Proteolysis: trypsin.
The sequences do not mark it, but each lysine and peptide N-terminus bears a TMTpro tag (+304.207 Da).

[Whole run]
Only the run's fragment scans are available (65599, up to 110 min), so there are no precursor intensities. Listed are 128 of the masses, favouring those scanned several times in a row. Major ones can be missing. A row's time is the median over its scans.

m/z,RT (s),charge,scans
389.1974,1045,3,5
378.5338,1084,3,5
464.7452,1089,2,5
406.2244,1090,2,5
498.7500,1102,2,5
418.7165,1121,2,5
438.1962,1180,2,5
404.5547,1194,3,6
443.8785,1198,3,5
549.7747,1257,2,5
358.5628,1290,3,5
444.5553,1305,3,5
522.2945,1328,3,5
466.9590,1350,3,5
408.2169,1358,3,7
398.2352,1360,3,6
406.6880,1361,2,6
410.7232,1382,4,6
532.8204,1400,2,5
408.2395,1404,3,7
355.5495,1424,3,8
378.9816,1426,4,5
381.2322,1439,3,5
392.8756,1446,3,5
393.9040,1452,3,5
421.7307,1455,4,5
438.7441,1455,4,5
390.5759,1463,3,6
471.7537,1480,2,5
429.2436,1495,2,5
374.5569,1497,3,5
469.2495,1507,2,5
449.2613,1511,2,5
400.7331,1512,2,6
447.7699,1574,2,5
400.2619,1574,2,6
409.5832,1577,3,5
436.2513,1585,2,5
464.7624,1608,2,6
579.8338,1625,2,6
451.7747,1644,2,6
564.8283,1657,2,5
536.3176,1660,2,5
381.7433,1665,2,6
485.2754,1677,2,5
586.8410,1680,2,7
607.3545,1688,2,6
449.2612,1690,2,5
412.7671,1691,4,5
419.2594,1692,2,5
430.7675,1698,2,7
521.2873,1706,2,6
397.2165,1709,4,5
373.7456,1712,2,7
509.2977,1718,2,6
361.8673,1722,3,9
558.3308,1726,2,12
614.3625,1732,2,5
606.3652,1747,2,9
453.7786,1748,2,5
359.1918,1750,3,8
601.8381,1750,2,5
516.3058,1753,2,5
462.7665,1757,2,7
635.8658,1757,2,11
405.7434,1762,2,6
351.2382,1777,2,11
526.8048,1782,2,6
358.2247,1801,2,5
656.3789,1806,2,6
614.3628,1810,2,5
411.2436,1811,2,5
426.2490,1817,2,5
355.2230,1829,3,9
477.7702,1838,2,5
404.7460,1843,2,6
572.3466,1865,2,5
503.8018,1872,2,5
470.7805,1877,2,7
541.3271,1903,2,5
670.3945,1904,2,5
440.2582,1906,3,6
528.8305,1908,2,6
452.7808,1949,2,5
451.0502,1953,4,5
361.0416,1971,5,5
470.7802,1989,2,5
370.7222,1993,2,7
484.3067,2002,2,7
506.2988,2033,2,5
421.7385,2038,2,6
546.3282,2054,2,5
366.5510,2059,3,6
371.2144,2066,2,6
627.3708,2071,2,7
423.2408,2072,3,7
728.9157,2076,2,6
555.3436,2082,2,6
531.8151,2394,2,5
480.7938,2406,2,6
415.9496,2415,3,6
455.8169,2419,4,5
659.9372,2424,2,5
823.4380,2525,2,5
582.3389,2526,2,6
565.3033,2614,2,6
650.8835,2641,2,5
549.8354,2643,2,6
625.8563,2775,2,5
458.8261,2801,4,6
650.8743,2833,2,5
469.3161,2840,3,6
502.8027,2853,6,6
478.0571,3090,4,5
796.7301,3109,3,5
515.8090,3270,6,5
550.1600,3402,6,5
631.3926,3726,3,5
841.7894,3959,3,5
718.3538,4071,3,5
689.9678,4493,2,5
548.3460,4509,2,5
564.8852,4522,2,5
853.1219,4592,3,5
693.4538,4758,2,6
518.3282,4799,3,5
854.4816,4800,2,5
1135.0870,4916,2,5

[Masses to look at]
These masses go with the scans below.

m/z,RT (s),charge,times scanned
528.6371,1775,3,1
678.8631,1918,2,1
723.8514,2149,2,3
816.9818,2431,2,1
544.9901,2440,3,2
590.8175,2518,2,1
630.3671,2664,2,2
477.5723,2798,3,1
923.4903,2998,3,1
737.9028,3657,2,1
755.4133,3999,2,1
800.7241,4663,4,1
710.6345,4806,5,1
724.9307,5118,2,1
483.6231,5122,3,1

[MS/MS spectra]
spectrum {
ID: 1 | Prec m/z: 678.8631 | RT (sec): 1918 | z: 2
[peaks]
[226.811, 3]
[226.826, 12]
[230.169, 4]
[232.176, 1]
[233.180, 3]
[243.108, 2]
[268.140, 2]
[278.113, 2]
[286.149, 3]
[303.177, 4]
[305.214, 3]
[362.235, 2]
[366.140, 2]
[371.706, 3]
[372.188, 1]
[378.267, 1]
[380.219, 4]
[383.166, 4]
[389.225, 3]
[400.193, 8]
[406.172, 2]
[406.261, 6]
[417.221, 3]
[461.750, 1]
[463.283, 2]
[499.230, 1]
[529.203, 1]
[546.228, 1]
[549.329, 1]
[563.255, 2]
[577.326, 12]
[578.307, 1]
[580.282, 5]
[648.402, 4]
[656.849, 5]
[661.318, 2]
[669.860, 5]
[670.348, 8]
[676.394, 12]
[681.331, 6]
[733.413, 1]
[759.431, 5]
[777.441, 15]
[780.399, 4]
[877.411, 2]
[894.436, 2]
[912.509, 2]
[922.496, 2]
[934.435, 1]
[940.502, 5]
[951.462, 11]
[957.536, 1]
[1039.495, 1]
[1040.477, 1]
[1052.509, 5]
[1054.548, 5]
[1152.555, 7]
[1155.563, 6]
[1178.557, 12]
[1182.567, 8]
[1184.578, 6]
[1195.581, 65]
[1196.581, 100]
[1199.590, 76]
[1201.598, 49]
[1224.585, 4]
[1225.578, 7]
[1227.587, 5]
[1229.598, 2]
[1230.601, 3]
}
Proposed peptide: TGNVTYNQR
Match probability: 0.99
Alternatives: none found
What each peak is: 286.15 = y(2)-NH3, 303.18 = y(2), 305.21 = cleaved tag, 372.19 = GNVT internal, 378.27 = a(1), 400.19 = y(3)-NH3, 406.17 = YNQ internal, 406.26 = b(1), 417.22 = y(3), 463.28 = b(2), 549.33 = a(3), 563.26 = y(4)-NH3, 577.33 = b(3), 580.28 = y(4), 648.40 = a(4), 669.86 = parent-H2O++, 670.35 = parent-NH3++, 676.39 = b(4), 681.33 = y(5), 759.43 = b(5)-H2O, 777.44 = b(5), 780.40 = y(6), 877.41 = y(7)-NH3, 894.44 = y(7), 912.51 = a(6), 922.50 = b(6)-H2O, 934.44 = y(8)-NH3, 940.50 = b(6), 951.46 = y(8), 1054.55 = b(7)

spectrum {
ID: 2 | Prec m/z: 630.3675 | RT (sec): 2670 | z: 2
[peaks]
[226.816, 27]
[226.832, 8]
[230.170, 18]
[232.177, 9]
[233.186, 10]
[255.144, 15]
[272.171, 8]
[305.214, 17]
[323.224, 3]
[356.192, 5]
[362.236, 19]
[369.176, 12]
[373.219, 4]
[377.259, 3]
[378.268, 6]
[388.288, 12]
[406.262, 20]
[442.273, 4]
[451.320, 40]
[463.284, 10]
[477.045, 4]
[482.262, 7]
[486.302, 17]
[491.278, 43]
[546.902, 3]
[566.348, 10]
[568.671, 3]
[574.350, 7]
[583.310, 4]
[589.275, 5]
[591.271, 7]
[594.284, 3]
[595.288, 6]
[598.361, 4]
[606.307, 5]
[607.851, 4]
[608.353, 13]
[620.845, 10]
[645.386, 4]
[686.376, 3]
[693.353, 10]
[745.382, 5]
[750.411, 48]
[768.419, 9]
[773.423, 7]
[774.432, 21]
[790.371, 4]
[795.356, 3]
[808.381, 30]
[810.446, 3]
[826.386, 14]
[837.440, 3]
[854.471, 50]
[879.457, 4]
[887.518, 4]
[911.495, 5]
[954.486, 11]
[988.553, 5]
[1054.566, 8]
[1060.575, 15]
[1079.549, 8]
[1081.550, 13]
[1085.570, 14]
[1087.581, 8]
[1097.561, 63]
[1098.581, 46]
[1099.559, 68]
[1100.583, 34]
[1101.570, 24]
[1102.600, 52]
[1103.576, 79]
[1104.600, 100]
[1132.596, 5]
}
Proposed peptide: TPAAEITPR
Match probability: 0.90
Alternatives: none found
What each peak is: 255.14 = y(2)-NH3, 272.17 = y(2), 305.21 = cleaved tag, 356.19 = y(3)-NH3, 373.22 = y(3), 378.27 = a(1), 406.26 = b(1), 486.30 = y(4), 574.35 = b(3), 645.39 = b(4), 686.38 = y(6), 774.43 = b(5), 837.44 = y(8)-NH3, 854.47 = y(8), 887.52 = b(6), 988.55 = b(7)

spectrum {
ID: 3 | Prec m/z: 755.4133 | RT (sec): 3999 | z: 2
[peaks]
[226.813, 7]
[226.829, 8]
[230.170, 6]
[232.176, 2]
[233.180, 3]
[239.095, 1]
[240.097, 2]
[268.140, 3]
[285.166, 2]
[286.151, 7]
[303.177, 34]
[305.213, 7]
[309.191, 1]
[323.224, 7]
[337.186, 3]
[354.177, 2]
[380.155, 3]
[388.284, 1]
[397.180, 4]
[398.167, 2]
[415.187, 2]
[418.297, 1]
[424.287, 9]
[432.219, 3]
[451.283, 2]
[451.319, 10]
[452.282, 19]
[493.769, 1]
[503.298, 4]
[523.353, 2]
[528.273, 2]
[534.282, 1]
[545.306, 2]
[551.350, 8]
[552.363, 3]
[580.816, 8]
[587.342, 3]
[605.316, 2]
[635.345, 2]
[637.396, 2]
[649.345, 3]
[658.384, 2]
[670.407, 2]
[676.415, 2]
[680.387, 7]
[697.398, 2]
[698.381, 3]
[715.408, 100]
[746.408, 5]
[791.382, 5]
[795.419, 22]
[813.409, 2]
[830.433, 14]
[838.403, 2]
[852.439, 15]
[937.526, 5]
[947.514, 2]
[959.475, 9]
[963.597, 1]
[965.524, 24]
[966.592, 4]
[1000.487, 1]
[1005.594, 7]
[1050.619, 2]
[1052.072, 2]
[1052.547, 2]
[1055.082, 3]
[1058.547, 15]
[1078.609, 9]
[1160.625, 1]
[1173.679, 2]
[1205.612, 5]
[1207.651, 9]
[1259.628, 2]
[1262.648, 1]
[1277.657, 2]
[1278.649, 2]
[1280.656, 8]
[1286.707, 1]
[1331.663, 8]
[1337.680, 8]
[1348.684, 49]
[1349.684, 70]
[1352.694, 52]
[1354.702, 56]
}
Proposed peptide: FVEDGLIEQR
Match probability: 0.99
Alternatives: none found
What each peak is: 285.17 = y(2)-H2O, 286.15 = y(2)-NH3, 303.18 = y(2), 305.21 = cleaved tag, 424.29 = a(1), 432.22 = y(3), 452.28 = b(1), 523.35 = a(2), 528.27 = y(4)-NH3, 545.31 = y(4), 551.35 = b(2), 658.38 = y(5), 680.39 = b(3), 697.40 = y(6)-H2O, 698.38 = y(6)-NH3, 715.41 = y(6), 746.41 = parent-H2O++, 795.42 = b(4), 813.41 = y(7)-NH3, 830.43 = y(7), 852.44 = b(5), 937.53 = a(6), 947.51 = b(6)-H2O, 959.48 = y(8), 965.52 = b(6), 1050.62 = a(7), 1058.55 = y(9), 1078.61 = b(7), 1207.65 = b(8)

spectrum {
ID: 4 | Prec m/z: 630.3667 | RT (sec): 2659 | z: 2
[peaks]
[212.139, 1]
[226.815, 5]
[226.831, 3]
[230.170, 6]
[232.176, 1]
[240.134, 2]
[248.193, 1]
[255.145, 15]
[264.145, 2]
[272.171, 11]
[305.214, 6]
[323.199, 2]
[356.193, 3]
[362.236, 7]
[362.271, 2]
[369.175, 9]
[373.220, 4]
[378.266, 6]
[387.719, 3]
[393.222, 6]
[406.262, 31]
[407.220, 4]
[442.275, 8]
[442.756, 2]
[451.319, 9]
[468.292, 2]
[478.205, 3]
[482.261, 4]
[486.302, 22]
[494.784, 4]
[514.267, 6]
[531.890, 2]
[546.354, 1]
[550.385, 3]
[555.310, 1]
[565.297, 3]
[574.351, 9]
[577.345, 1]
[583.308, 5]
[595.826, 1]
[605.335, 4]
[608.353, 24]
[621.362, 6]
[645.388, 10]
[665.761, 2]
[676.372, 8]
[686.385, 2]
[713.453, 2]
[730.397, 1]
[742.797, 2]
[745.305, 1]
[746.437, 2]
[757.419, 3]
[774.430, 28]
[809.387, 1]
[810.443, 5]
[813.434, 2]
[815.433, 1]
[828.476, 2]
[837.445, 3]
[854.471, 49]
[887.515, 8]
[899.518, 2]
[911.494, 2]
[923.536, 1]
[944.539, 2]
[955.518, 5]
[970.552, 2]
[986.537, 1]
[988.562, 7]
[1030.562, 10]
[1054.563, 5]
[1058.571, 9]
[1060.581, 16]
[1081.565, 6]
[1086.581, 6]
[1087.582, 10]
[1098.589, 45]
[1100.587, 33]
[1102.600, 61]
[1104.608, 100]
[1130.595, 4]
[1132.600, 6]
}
The same precursor as scan 2 and at about the same time. Shared peaks include scan 2's b(5), b(6), b(7), y(2), y(3), y(4), y(6) and y(8).
Proposed peptide: TPAAEITPR
Match probability: 0.99
Alternatives: none found
What each peak is: 240.13 = PAA internal, 255.15 = y(2)-NH3, 272.17 = y(2), 305.21 = cleaved tag, 356.19 = y(3)-NH3, 369.18 = PAAE internal, 373.22 = y(3), 378.27 = a(1), 406.26 = b(1), 468.29 = y(4)-H2O, 482.26 = PAAEI internal, 486.30 = y(4), 546.35 = a(3), 574.35 = b(3), 583.31 = PAAEIT internal, 621.36 = parent-H2O++, 645.39 = b(4), 686.39 = y(6), 746.44 = a(5), 757.42 = y(7), 774.43 = b(5), 837.45 = y(8)-NH3, 854.47 = y(8), 887.52 = b(6), 970.55 = b(7)-H2O, 988.56 = b(7)

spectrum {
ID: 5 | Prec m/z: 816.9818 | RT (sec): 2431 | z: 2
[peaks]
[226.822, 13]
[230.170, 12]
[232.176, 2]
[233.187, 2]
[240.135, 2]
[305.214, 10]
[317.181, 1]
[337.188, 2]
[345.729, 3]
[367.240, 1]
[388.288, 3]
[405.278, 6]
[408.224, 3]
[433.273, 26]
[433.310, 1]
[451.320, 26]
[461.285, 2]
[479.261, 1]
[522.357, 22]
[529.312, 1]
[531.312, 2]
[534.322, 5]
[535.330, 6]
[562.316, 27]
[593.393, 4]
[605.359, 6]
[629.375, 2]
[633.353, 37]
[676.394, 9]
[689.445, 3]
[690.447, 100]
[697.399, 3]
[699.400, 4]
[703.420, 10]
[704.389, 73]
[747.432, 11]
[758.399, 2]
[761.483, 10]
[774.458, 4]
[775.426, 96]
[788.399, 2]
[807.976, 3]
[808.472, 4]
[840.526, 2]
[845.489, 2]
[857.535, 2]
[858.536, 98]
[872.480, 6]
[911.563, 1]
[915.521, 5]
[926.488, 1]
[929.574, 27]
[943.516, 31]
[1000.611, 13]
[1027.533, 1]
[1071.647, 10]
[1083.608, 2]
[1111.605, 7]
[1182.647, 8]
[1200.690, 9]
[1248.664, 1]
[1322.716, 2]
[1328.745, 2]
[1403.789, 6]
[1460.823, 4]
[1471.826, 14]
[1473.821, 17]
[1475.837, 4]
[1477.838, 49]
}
Proposed peptide: QEAAAPAPAAK
Match probability: 0.99
Alternatives: none found
What each peak is: 240.14 = AAP internal, 305.21 = cleaved tag, 337.19 = APAP internal, 405.28 = a(1), 408.22 = PAPAA internal, 433.27 = b(1), 433.31 = y(1)-H2O, 451.32 = y(1), 522.36 = y(2), 534.32 = a(2), 562.32 = b(2), 593.39 = y(3), 605.36 = a(3), 633.35 = b(3), 676.39 = a(4), 690.45 = y(4), 704.39 = b(4), 747.43 = a(5), 758.40 = b(5)-NH3, 761.48 = y(5), 775.43 = b(5), 807.98 = parent-H2O++, 808.47 = parent-NH3++, 858.54 = y(6), 872.48 = b(6), 915.52 = a(7), 926.49 = b(7)-NH3, 929.57 = y(7), 943.52 = b(7), 1000.61 = y(8), 1071.65 = y(9), 1083.61 = a(9), 1111.61 = b(9), 1182.65 = b(10), 1200.69 = y(10)

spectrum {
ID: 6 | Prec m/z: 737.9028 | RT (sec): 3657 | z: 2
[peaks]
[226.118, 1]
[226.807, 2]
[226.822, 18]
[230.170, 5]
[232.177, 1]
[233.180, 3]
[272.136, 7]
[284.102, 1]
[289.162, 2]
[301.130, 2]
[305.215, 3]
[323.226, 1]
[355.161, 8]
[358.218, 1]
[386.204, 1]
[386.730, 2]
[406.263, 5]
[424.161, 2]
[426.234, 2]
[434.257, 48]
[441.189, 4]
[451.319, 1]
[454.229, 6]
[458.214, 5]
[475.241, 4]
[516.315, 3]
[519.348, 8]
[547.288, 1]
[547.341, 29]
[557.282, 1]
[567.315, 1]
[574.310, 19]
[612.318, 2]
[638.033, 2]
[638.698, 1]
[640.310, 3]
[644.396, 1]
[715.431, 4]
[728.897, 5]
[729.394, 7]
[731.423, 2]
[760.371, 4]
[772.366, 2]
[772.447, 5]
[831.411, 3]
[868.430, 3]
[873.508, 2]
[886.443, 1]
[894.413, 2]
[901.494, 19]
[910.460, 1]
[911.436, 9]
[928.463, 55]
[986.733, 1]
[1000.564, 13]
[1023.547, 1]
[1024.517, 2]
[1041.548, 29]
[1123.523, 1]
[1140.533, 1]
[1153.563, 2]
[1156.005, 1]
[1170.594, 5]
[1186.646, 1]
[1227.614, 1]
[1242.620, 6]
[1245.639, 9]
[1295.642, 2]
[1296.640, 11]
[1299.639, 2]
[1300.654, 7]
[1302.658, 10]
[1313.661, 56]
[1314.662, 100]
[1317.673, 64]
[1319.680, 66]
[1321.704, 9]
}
Proposed peptide: EIPAGEVWNR
Match probability: 0.99
Alternatives: none found
What each peak is: 226.12 = PAG internal, 272.14 = y(2)-NH3, 289.16 = y(2), 305.22 = cleaved tag, 355.16 = PAGE internal, 406.26 = a(1), 434.26 = b(1), 454.23 = PAGEV internal, 458.21 = y(3)-NH3, 475.24 = y(3), 519.35 = a(2), 547.34 = b(2), 557.28 = y(4)-NH3, 574.31 = y(4), 640.31 = PAGEVW internal, 644.40 = b(3), 715.43 = b(4), 728.90 = parent-H2O++, 729.39 = parent-NH3++, 760.37 = y(6), 772.45 = b(5), 831.41 = y(7), 901.49 = b(6), 910.46 = y(8)-H2O, 911.44 = y(8)-NH3, 928.46 = y(8), 1000.56 = b(7), 1024.52 = y(9)-NH3, 1041.55 = y(9), 1186.65 = b(8)

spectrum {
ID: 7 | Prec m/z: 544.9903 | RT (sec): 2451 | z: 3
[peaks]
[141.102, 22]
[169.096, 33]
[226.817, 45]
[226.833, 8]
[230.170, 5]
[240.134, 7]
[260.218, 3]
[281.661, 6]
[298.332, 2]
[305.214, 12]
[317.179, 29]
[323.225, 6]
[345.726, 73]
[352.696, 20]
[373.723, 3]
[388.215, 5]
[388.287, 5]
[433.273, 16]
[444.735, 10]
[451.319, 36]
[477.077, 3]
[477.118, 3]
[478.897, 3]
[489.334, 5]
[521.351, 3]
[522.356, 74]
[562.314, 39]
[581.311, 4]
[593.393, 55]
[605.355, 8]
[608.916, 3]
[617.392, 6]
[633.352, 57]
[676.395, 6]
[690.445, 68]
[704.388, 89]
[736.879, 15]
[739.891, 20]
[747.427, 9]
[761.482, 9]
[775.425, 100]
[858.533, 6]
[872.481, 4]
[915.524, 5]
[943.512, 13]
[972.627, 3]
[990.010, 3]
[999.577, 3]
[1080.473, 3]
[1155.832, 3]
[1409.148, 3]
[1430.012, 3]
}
The same neutral mass as scan 5, at another charge and at about the same time. Recurring here: scan 5's b(6), b(7), y(1), y(2), y(3), y(4), y(5) and y(6).
Proposed peptide: QEAAAPAPAAK
Match probability: 0.99
Alternatives: none found
What each peak is: 141.10 = AP-CO internal, 169.10 = AP internal, 240.13 = AAP internal, 305.21 = cleaved tag, 345.73 = y(4)++, 433.27 = b(1), 451.32 = y(1), 522.36 = y(2), 562.31 = b(2), 593.39 = y(3), 605.36 = a(3), 633.35 = b(3), 676.40 = a(4), 690.45 = y(4), 704.39 = b(4), 747.43 = a(5), 761.48 = y(5), 775.43 = b(5), 858.53 = y(6), 872.48 = b(6), 915.52 = a(7), 943.51 = b(7)

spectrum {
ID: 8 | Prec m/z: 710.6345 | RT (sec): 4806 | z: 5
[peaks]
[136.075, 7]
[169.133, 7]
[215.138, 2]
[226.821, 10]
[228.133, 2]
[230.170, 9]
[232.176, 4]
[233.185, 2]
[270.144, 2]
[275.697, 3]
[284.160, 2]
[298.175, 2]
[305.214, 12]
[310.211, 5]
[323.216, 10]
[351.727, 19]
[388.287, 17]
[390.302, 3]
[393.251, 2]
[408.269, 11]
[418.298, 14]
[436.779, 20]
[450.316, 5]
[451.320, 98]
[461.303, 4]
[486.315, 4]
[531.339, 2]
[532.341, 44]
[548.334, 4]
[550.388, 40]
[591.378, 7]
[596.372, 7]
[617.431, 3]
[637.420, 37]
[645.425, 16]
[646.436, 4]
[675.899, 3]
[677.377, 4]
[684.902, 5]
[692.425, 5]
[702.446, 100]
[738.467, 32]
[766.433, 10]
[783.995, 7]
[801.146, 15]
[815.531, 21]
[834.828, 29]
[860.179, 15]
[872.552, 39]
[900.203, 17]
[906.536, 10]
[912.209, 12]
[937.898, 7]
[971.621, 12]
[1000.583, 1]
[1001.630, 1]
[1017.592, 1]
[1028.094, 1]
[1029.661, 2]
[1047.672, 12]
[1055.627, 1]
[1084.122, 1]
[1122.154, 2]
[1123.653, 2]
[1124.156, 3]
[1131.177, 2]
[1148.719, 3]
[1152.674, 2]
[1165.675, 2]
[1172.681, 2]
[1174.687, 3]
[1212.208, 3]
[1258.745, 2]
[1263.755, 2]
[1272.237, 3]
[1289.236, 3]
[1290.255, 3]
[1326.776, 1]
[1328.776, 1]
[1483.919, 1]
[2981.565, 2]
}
Proposed peptide: INLGIGVYKDETGKTPVLTSVK
Match probability: 0.99
Alternatives: none found
What each peak is: 136.08 = Imm-Y, 215.14 = LT internal, 228.13 = NL internal, 275.70 = y(2)++, 298.18 = TPV internal, 305.21 = cleaved tag, 310.21 = y(3)-H2O++, 390.30 = a(1), 418.30 = b(1), 451.32 = y(1), 532.34 = b(2), 548.33 = KD internal, 550.39 = y(2), 591.38 = TGK internal, 596.37 = YK internal, 617.43 = a(3), 637.42 = y(3), 645.43 = b(3), 677.38 = KDE internal, 692.43 = TGKT internal, 702.45 = b(4), 738.47 = y(4), 784.00 = b(9)++, 801.15 = b(14)+++, 815.53 = b(5), 834.83 = b(15)+++, 860.18 = y(15)+++, 872.55 = b(6), 900.20 = b(17)+++, 912.21 = y(17)+++, 937.90 = b(18)+++, 971.62 = b(7), 1000.58 = b(20)+++, 1029.66 = y(7)-H2O, 1047.67 = y(7), 1148.72 = y(8)

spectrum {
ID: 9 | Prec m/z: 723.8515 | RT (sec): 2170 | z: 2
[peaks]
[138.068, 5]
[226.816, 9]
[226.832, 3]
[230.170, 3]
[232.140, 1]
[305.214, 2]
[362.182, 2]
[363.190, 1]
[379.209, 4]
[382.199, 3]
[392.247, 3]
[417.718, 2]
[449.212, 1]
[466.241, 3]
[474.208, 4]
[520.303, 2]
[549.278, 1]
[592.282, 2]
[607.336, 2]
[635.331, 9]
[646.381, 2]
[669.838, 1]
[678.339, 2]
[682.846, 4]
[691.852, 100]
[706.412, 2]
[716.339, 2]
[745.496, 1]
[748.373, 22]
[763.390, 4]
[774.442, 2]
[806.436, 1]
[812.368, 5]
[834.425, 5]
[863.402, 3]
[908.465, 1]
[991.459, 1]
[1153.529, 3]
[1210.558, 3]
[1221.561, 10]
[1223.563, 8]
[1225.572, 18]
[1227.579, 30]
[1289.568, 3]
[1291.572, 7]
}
Proposed peptide: SQN[Deamidated]GAAM[Oxidation]SFGR
Match probability: 0.90
Alternatives: none found
What each peak is: 232.14 = y(2), 305.21 = cleaved tag, 362.18 = y(3)-NH3, 379.21 = y(3), 392.25 = b(1), 449.21 = y(4)-NH3, 466.24 = y(4), 520.30 = b(2), 549.28 = y(5)-CH4SO, 607.34 = a(3), 635.33 = b(3), 691.85 = parent-CH4SO++, 748.37 = y(8)-CH4SO, 763.39 = b(5), 806.44 = a(6), 812.37 = y(8), 834.43 = b(6), 863.40 = y(9)-CH4SO, 991.46 = y(10)-CH4SO

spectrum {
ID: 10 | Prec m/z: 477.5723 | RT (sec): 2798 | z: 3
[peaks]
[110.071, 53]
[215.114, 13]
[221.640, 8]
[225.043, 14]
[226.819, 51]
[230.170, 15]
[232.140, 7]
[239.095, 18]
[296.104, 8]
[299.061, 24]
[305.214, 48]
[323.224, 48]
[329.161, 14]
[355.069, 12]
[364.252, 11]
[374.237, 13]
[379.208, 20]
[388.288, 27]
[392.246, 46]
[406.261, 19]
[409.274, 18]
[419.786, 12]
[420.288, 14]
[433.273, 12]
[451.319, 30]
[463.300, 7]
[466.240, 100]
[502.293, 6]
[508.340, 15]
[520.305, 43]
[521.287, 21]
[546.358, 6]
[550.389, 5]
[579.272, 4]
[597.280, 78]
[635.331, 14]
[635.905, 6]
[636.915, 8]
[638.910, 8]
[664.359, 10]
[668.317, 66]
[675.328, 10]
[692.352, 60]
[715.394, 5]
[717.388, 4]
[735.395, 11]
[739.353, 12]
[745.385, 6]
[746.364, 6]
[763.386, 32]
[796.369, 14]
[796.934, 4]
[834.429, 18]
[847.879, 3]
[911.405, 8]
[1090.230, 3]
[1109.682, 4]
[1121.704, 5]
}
Compared with scan 9, this peptide measures about 15.99 Da lighter. Recurring here: scan 9's b(1), b(2), b(3), b(5), b(6), y(2), y(3) and y(4). Shifted by that mass: that scan's y(8) to 796.37.
Proposed peptide: SQN[Deamidated]GAAMSFGR
Match probability: 0.99
Alternatives: none found
What each peak is: 215.11 = y(2)-NH3, 232.14 = y(2), 305.21 = cleaved tag, 364.25 = a(1), 379.21 = y(3), 392.25 = b(1), 466.24 = y(4), 502.29 = b(2)-H2O, 520.31 = b(2), 579.27 = y(5)-H2O, 597.28 = y(5), 635.33 = b(3), 664.36 = a(4), 668.32 = y(6), 675.33 = b(4)-NH3, 692.35 = b(4), 735.40 = a(5), 739.35 = y(7), 745.39 = b(5)-H2O, 746.36 = b(5)-NH3, 763.39 = b(5), 796.37 = y(8), 834.43 = b(6), 911.41 = y(9)

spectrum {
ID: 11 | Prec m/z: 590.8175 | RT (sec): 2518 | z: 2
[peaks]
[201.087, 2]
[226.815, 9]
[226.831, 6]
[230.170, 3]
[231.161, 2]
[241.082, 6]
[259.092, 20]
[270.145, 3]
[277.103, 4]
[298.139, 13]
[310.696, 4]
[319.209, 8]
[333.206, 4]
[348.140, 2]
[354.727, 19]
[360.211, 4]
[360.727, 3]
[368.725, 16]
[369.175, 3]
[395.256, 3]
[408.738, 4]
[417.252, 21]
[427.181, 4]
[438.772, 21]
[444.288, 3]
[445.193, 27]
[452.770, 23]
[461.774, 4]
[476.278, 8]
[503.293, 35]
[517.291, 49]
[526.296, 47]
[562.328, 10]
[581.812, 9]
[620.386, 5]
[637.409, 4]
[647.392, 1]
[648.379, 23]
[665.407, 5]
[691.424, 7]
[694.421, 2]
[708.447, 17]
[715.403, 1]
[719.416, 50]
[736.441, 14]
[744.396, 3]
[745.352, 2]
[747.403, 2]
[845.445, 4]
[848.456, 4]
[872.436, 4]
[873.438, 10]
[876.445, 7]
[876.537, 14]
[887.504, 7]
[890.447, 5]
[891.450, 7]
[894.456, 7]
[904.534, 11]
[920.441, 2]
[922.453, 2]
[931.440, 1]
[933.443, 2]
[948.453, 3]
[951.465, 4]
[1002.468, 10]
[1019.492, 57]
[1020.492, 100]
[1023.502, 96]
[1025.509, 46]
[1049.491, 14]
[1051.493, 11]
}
Proposed peptide: RGFAPAEE
Match probability: 0.95
Alternatives: none found
What each peak is: 259.09 = y(2)-H2O, 277.10 = y(2), 298.14 = PAE internal, 348.14 = y(3), 360.21 = b(4)-NH3++, 368.73 = b(4)++, 369.18 = APAE internal, 408.74 = b(5)-NH3++, 417.25 = b(5)++, 427.18 = y(4)-H2O, 445.19 = y(4), 452.77 = b(6)++, 517.29 = b(7)++, 581.81 = parent-H2O++, 637.41 = a(3), 647.39 = b(3)-H2O, 648.38 = b(3)-NH3, 665.41 = b(3), 708.45 = a(4), 719.42 = b(4)-NH3, 736.44 = b(4), 876.54 = a(6), 887.50 = b(6)-NH3, 904.53 = b(6)

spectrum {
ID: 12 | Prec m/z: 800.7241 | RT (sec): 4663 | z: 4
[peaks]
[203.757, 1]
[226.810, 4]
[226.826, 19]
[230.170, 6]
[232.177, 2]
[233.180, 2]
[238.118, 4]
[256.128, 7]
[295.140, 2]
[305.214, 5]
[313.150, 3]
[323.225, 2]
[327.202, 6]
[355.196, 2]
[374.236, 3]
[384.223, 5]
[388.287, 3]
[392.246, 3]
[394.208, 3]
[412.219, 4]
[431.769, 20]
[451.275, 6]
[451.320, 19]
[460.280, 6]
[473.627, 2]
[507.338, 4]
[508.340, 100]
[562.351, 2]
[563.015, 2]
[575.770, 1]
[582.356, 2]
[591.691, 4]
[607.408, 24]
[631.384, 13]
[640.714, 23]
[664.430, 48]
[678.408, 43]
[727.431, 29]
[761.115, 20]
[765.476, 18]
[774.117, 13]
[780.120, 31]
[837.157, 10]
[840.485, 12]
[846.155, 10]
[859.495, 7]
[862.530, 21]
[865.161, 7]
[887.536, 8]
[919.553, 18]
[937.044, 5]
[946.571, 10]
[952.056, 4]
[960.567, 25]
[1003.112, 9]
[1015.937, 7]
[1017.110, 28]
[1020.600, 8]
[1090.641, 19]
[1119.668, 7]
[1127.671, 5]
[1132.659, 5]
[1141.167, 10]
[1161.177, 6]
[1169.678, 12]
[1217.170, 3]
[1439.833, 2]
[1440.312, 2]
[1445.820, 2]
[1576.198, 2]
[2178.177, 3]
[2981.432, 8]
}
Proposed peptide: SGLGRPNKPIGSFLFTGPTGVGK
Match probability: 0.99
Alternatives: none found
What each peak is: 238.12 = TGP-H2O internal, 256.13 = TGP internal, 305.21 = cleaved tag, 313.15 = GPTG internal, 355.20 = PIGS internal, 374.24 = y(5)-H2O++, 392.25 = b(1), 412.22 = PTGVG internal, 431.77 = y(6)++, 451.28 = y(7)-H2O++, 451.32 = y(1), 460.28 = y(7)++, 473.63 = b(8)+++, 508.34 = y(2), 562.35 = b(3), 591.69 = b(12)+++, 607.41 = y(3), 640.71 = b(13)+++, 664.43 = y(4), 678.41 = b(14)+++, 727.43 = b(15)+++, 761.12 = b(16)+++, 765.48 = y(5), 780.12 = b(17)+++, 846.16 = b(19)+++, 862.53 = y(6), 865.16 = b(20)+++, 919.55 = y(7), 952.06 = b(13)-NH3++, 960.57 = b(13)++, 1017.11 = b(14)++, 1020.60 = y(8), 1090.64 = b(15)++, 1132.66 = b(16)-NH3++, 1141.17 = b(16)++, 1169.68 = b(17)++

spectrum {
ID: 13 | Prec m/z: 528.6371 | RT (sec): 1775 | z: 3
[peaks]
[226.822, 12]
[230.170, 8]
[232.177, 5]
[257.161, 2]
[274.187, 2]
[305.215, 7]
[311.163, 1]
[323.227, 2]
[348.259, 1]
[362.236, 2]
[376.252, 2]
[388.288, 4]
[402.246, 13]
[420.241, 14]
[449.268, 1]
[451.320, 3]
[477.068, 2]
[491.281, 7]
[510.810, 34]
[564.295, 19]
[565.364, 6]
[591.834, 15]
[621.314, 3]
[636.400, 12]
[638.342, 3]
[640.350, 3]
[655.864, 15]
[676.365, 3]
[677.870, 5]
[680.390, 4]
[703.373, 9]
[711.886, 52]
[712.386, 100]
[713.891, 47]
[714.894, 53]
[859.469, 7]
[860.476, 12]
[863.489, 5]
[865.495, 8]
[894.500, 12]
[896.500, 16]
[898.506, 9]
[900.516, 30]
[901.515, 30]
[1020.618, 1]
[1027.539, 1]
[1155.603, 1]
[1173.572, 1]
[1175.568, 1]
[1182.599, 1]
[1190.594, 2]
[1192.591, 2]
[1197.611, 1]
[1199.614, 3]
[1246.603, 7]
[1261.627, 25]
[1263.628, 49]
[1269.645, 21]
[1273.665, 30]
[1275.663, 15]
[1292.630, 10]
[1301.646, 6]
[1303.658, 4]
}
Proposed peptide: GSDGKEQVR
Match probability: 0.90
Alternatives: none found
What each peak is: 257.16 = y(2)-NH3, 274.19 = y(2), 305.22 = cleaved tag, 362.24 = b(1), 402.25 = y(3), 449.27 = b(2), 510.81 = y(6)++, 564.30 = b(3), 591.83 = b(6)++, 621.31 = b(4), 655.86 = b(7)++, 1020.62 = y(6)

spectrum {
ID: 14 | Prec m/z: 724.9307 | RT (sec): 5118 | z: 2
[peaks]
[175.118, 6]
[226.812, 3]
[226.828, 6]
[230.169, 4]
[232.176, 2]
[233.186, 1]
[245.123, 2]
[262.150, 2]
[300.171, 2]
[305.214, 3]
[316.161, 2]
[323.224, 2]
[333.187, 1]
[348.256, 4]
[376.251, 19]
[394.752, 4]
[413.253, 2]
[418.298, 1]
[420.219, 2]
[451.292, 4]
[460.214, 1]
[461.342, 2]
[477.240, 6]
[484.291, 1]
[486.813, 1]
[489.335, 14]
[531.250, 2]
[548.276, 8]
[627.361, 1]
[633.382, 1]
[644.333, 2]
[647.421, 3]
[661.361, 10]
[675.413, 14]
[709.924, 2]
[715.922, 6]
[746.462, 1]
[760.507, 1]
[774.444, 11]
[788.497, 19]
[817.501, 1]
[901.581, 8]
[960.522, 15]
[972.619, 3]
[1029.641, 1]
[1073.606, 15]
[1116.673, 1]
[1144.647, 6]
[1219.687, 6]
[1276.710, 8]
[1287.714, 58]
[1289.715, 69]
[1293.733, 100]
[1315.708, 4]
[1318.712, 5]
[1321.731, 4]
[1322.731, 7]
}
Proposed peptide: ALWLLAGSASR
Match probability: 0.99
Alternatives: none found
What each peak is: 175.12 = y(1), 245.12 = y(2)-NH3, 262.15 = y(2), 305.21 = cleaved tag, 316.16 = y(3)-NH3, 333.19 = y(3), 348.26 = a(1), 376.25 = b(1), 413.25 = LWL internal, 420.22 = y(4), 460.21 = y(5)-NH3, 461.34 = a(2), 477.24 = y(5), 484.29 = WLLA internal, 489.34 = b(2), 531.25 = y(6)-NH3, 548.28 = y(6), 644.33 = y(7)-NH3, 647.42 = a(3), 661.36 = y(7), 675.41 = b(3), 715.92 = parent-H2O++, 760.51 = a(4), 774.44 = y(8), 788.50 = b(4), 901.58 = b(5), 960.52 = y(9), 972.62 = b(6), 1029.64 = b(7), 1073.61 = y(10), 1116.67 = b(8)

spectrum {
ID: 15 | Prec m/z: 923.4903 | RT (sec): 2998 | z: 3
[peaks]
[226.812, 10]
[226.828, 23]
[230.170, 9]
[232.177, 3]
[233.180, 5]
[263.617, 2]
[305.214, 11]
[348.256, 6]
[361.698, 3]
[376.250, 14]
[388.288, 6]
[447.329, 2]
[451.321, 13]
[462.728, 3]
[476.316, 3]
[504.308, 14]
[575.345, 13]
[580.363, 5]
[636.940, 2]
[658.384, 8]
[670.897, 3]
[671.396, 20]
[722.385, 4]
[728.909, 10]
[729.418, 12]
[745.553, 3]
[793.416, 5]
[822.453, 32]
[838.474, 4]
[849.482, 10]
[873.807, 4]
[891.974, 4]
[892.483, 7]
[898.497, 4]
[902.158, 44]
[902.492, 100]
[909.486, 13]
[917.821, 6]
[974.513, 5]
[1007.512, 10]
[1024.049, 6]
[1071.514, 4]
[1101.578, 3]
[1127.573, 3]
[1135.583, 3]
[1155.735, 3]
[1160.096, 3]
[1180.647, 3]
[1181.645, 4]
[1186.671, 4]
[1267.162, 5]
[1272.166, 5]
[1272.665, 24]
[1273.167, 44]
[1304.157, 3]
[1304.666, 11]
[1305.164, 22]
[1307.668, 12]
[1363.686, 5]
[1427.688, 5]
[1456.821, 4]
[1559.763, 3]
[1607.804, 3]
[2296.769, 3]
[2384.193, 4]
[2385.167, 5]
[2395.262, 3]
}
Proposed peptide: not identified

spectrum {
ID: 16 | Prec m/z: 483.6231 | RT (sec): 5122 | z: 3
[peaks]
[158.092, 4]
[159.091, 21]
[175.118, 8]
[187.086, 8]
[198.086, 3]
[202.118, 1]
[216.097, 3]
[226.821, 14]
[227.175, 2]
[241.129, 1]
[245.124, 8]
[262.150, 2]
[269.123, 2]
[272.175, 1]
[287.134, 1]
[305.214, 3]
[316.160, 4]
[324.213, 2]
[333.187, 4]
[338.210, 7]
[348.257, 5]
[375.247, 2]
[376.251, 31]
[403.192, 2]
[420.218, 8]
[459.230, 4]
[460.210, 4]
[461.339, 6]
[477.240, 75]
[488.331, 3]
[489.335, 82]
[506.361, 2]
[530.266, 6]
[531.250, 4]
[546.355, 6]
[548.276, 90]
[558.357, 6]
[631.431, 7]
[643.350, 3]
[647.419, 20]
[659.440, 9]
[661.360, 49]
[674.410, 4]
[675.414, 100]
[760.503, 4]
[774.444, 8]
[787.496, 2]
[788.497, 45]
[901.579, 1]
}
Same neutral mass as scan 14, at another charge and at about the same time. Recurring here: scan 14's y(1), y(2), y(3), y(4), y(5), y(6), y(7) and y(8).
Proposed peptide: ALWLLAGSASR
Match probability: 0.99
Alternatives: none found
What each peak is: 158.09 = y(1)-NH3, 159.09 = Imm-W, 175.12 = y(1), 198.09 = AGS-H2O internal, 216.10 = AGS internal, 227.18 = LL internal, 245.12 = y(2)-NH3, 262.15 = y(2), 287.13 = AGSA internal, 305.21 = cleaved tag, 316.16 = y(3)-NH3, 333.19 = y(3), 348.26 = a(1), 376.25 = b(1), 403.19 = y(4)-NH3, 420.22 = y(4), 459.23 = y(5)-H2O, 460.21 = y(5)-NH3, 461.34 = a(2), 477.24 = y(5), 489.34 = b(2), 530.27 = y(6)-H2O, 531.25 = y(6)-NH3, 548.28 = y(6), 643.35 = y(7)-H2O, 647.42 = a(3), 661.36 = y(7), 675.41 = b(3), 760.50 = a(4), 774.44 = y(8), 788.50 = b(4), 901.58 = b(5)

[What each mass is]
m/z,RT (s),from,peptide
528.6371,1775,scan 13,GSDGKEQVR
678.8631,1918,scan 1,TGNVTYNQR
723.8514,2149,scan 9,SQN[Deamidated]GAAM[Oxidation]SFGR
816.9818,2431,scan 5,QEAAAPAPAAK
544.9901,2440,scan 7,QEAAAPAPAAK
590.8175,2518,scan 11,RGFAPAEE
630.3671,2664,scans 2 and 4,TPAAEITPR
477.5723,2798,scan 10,SQN[Deamidated]GAAMSFGR
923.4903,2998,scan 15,no label
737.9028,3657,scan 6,EIPAGEVWNR
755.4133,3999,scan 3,FVEDGLIEQR
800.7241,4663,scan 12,SGLGRPNKPIGSFLFTGPTGVGK
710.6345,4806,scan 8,INLGIGVYKDETGKTPVLTSVK
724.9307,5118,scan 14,ALWLLAGSASR
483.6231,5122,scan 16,ALWLLAGSASR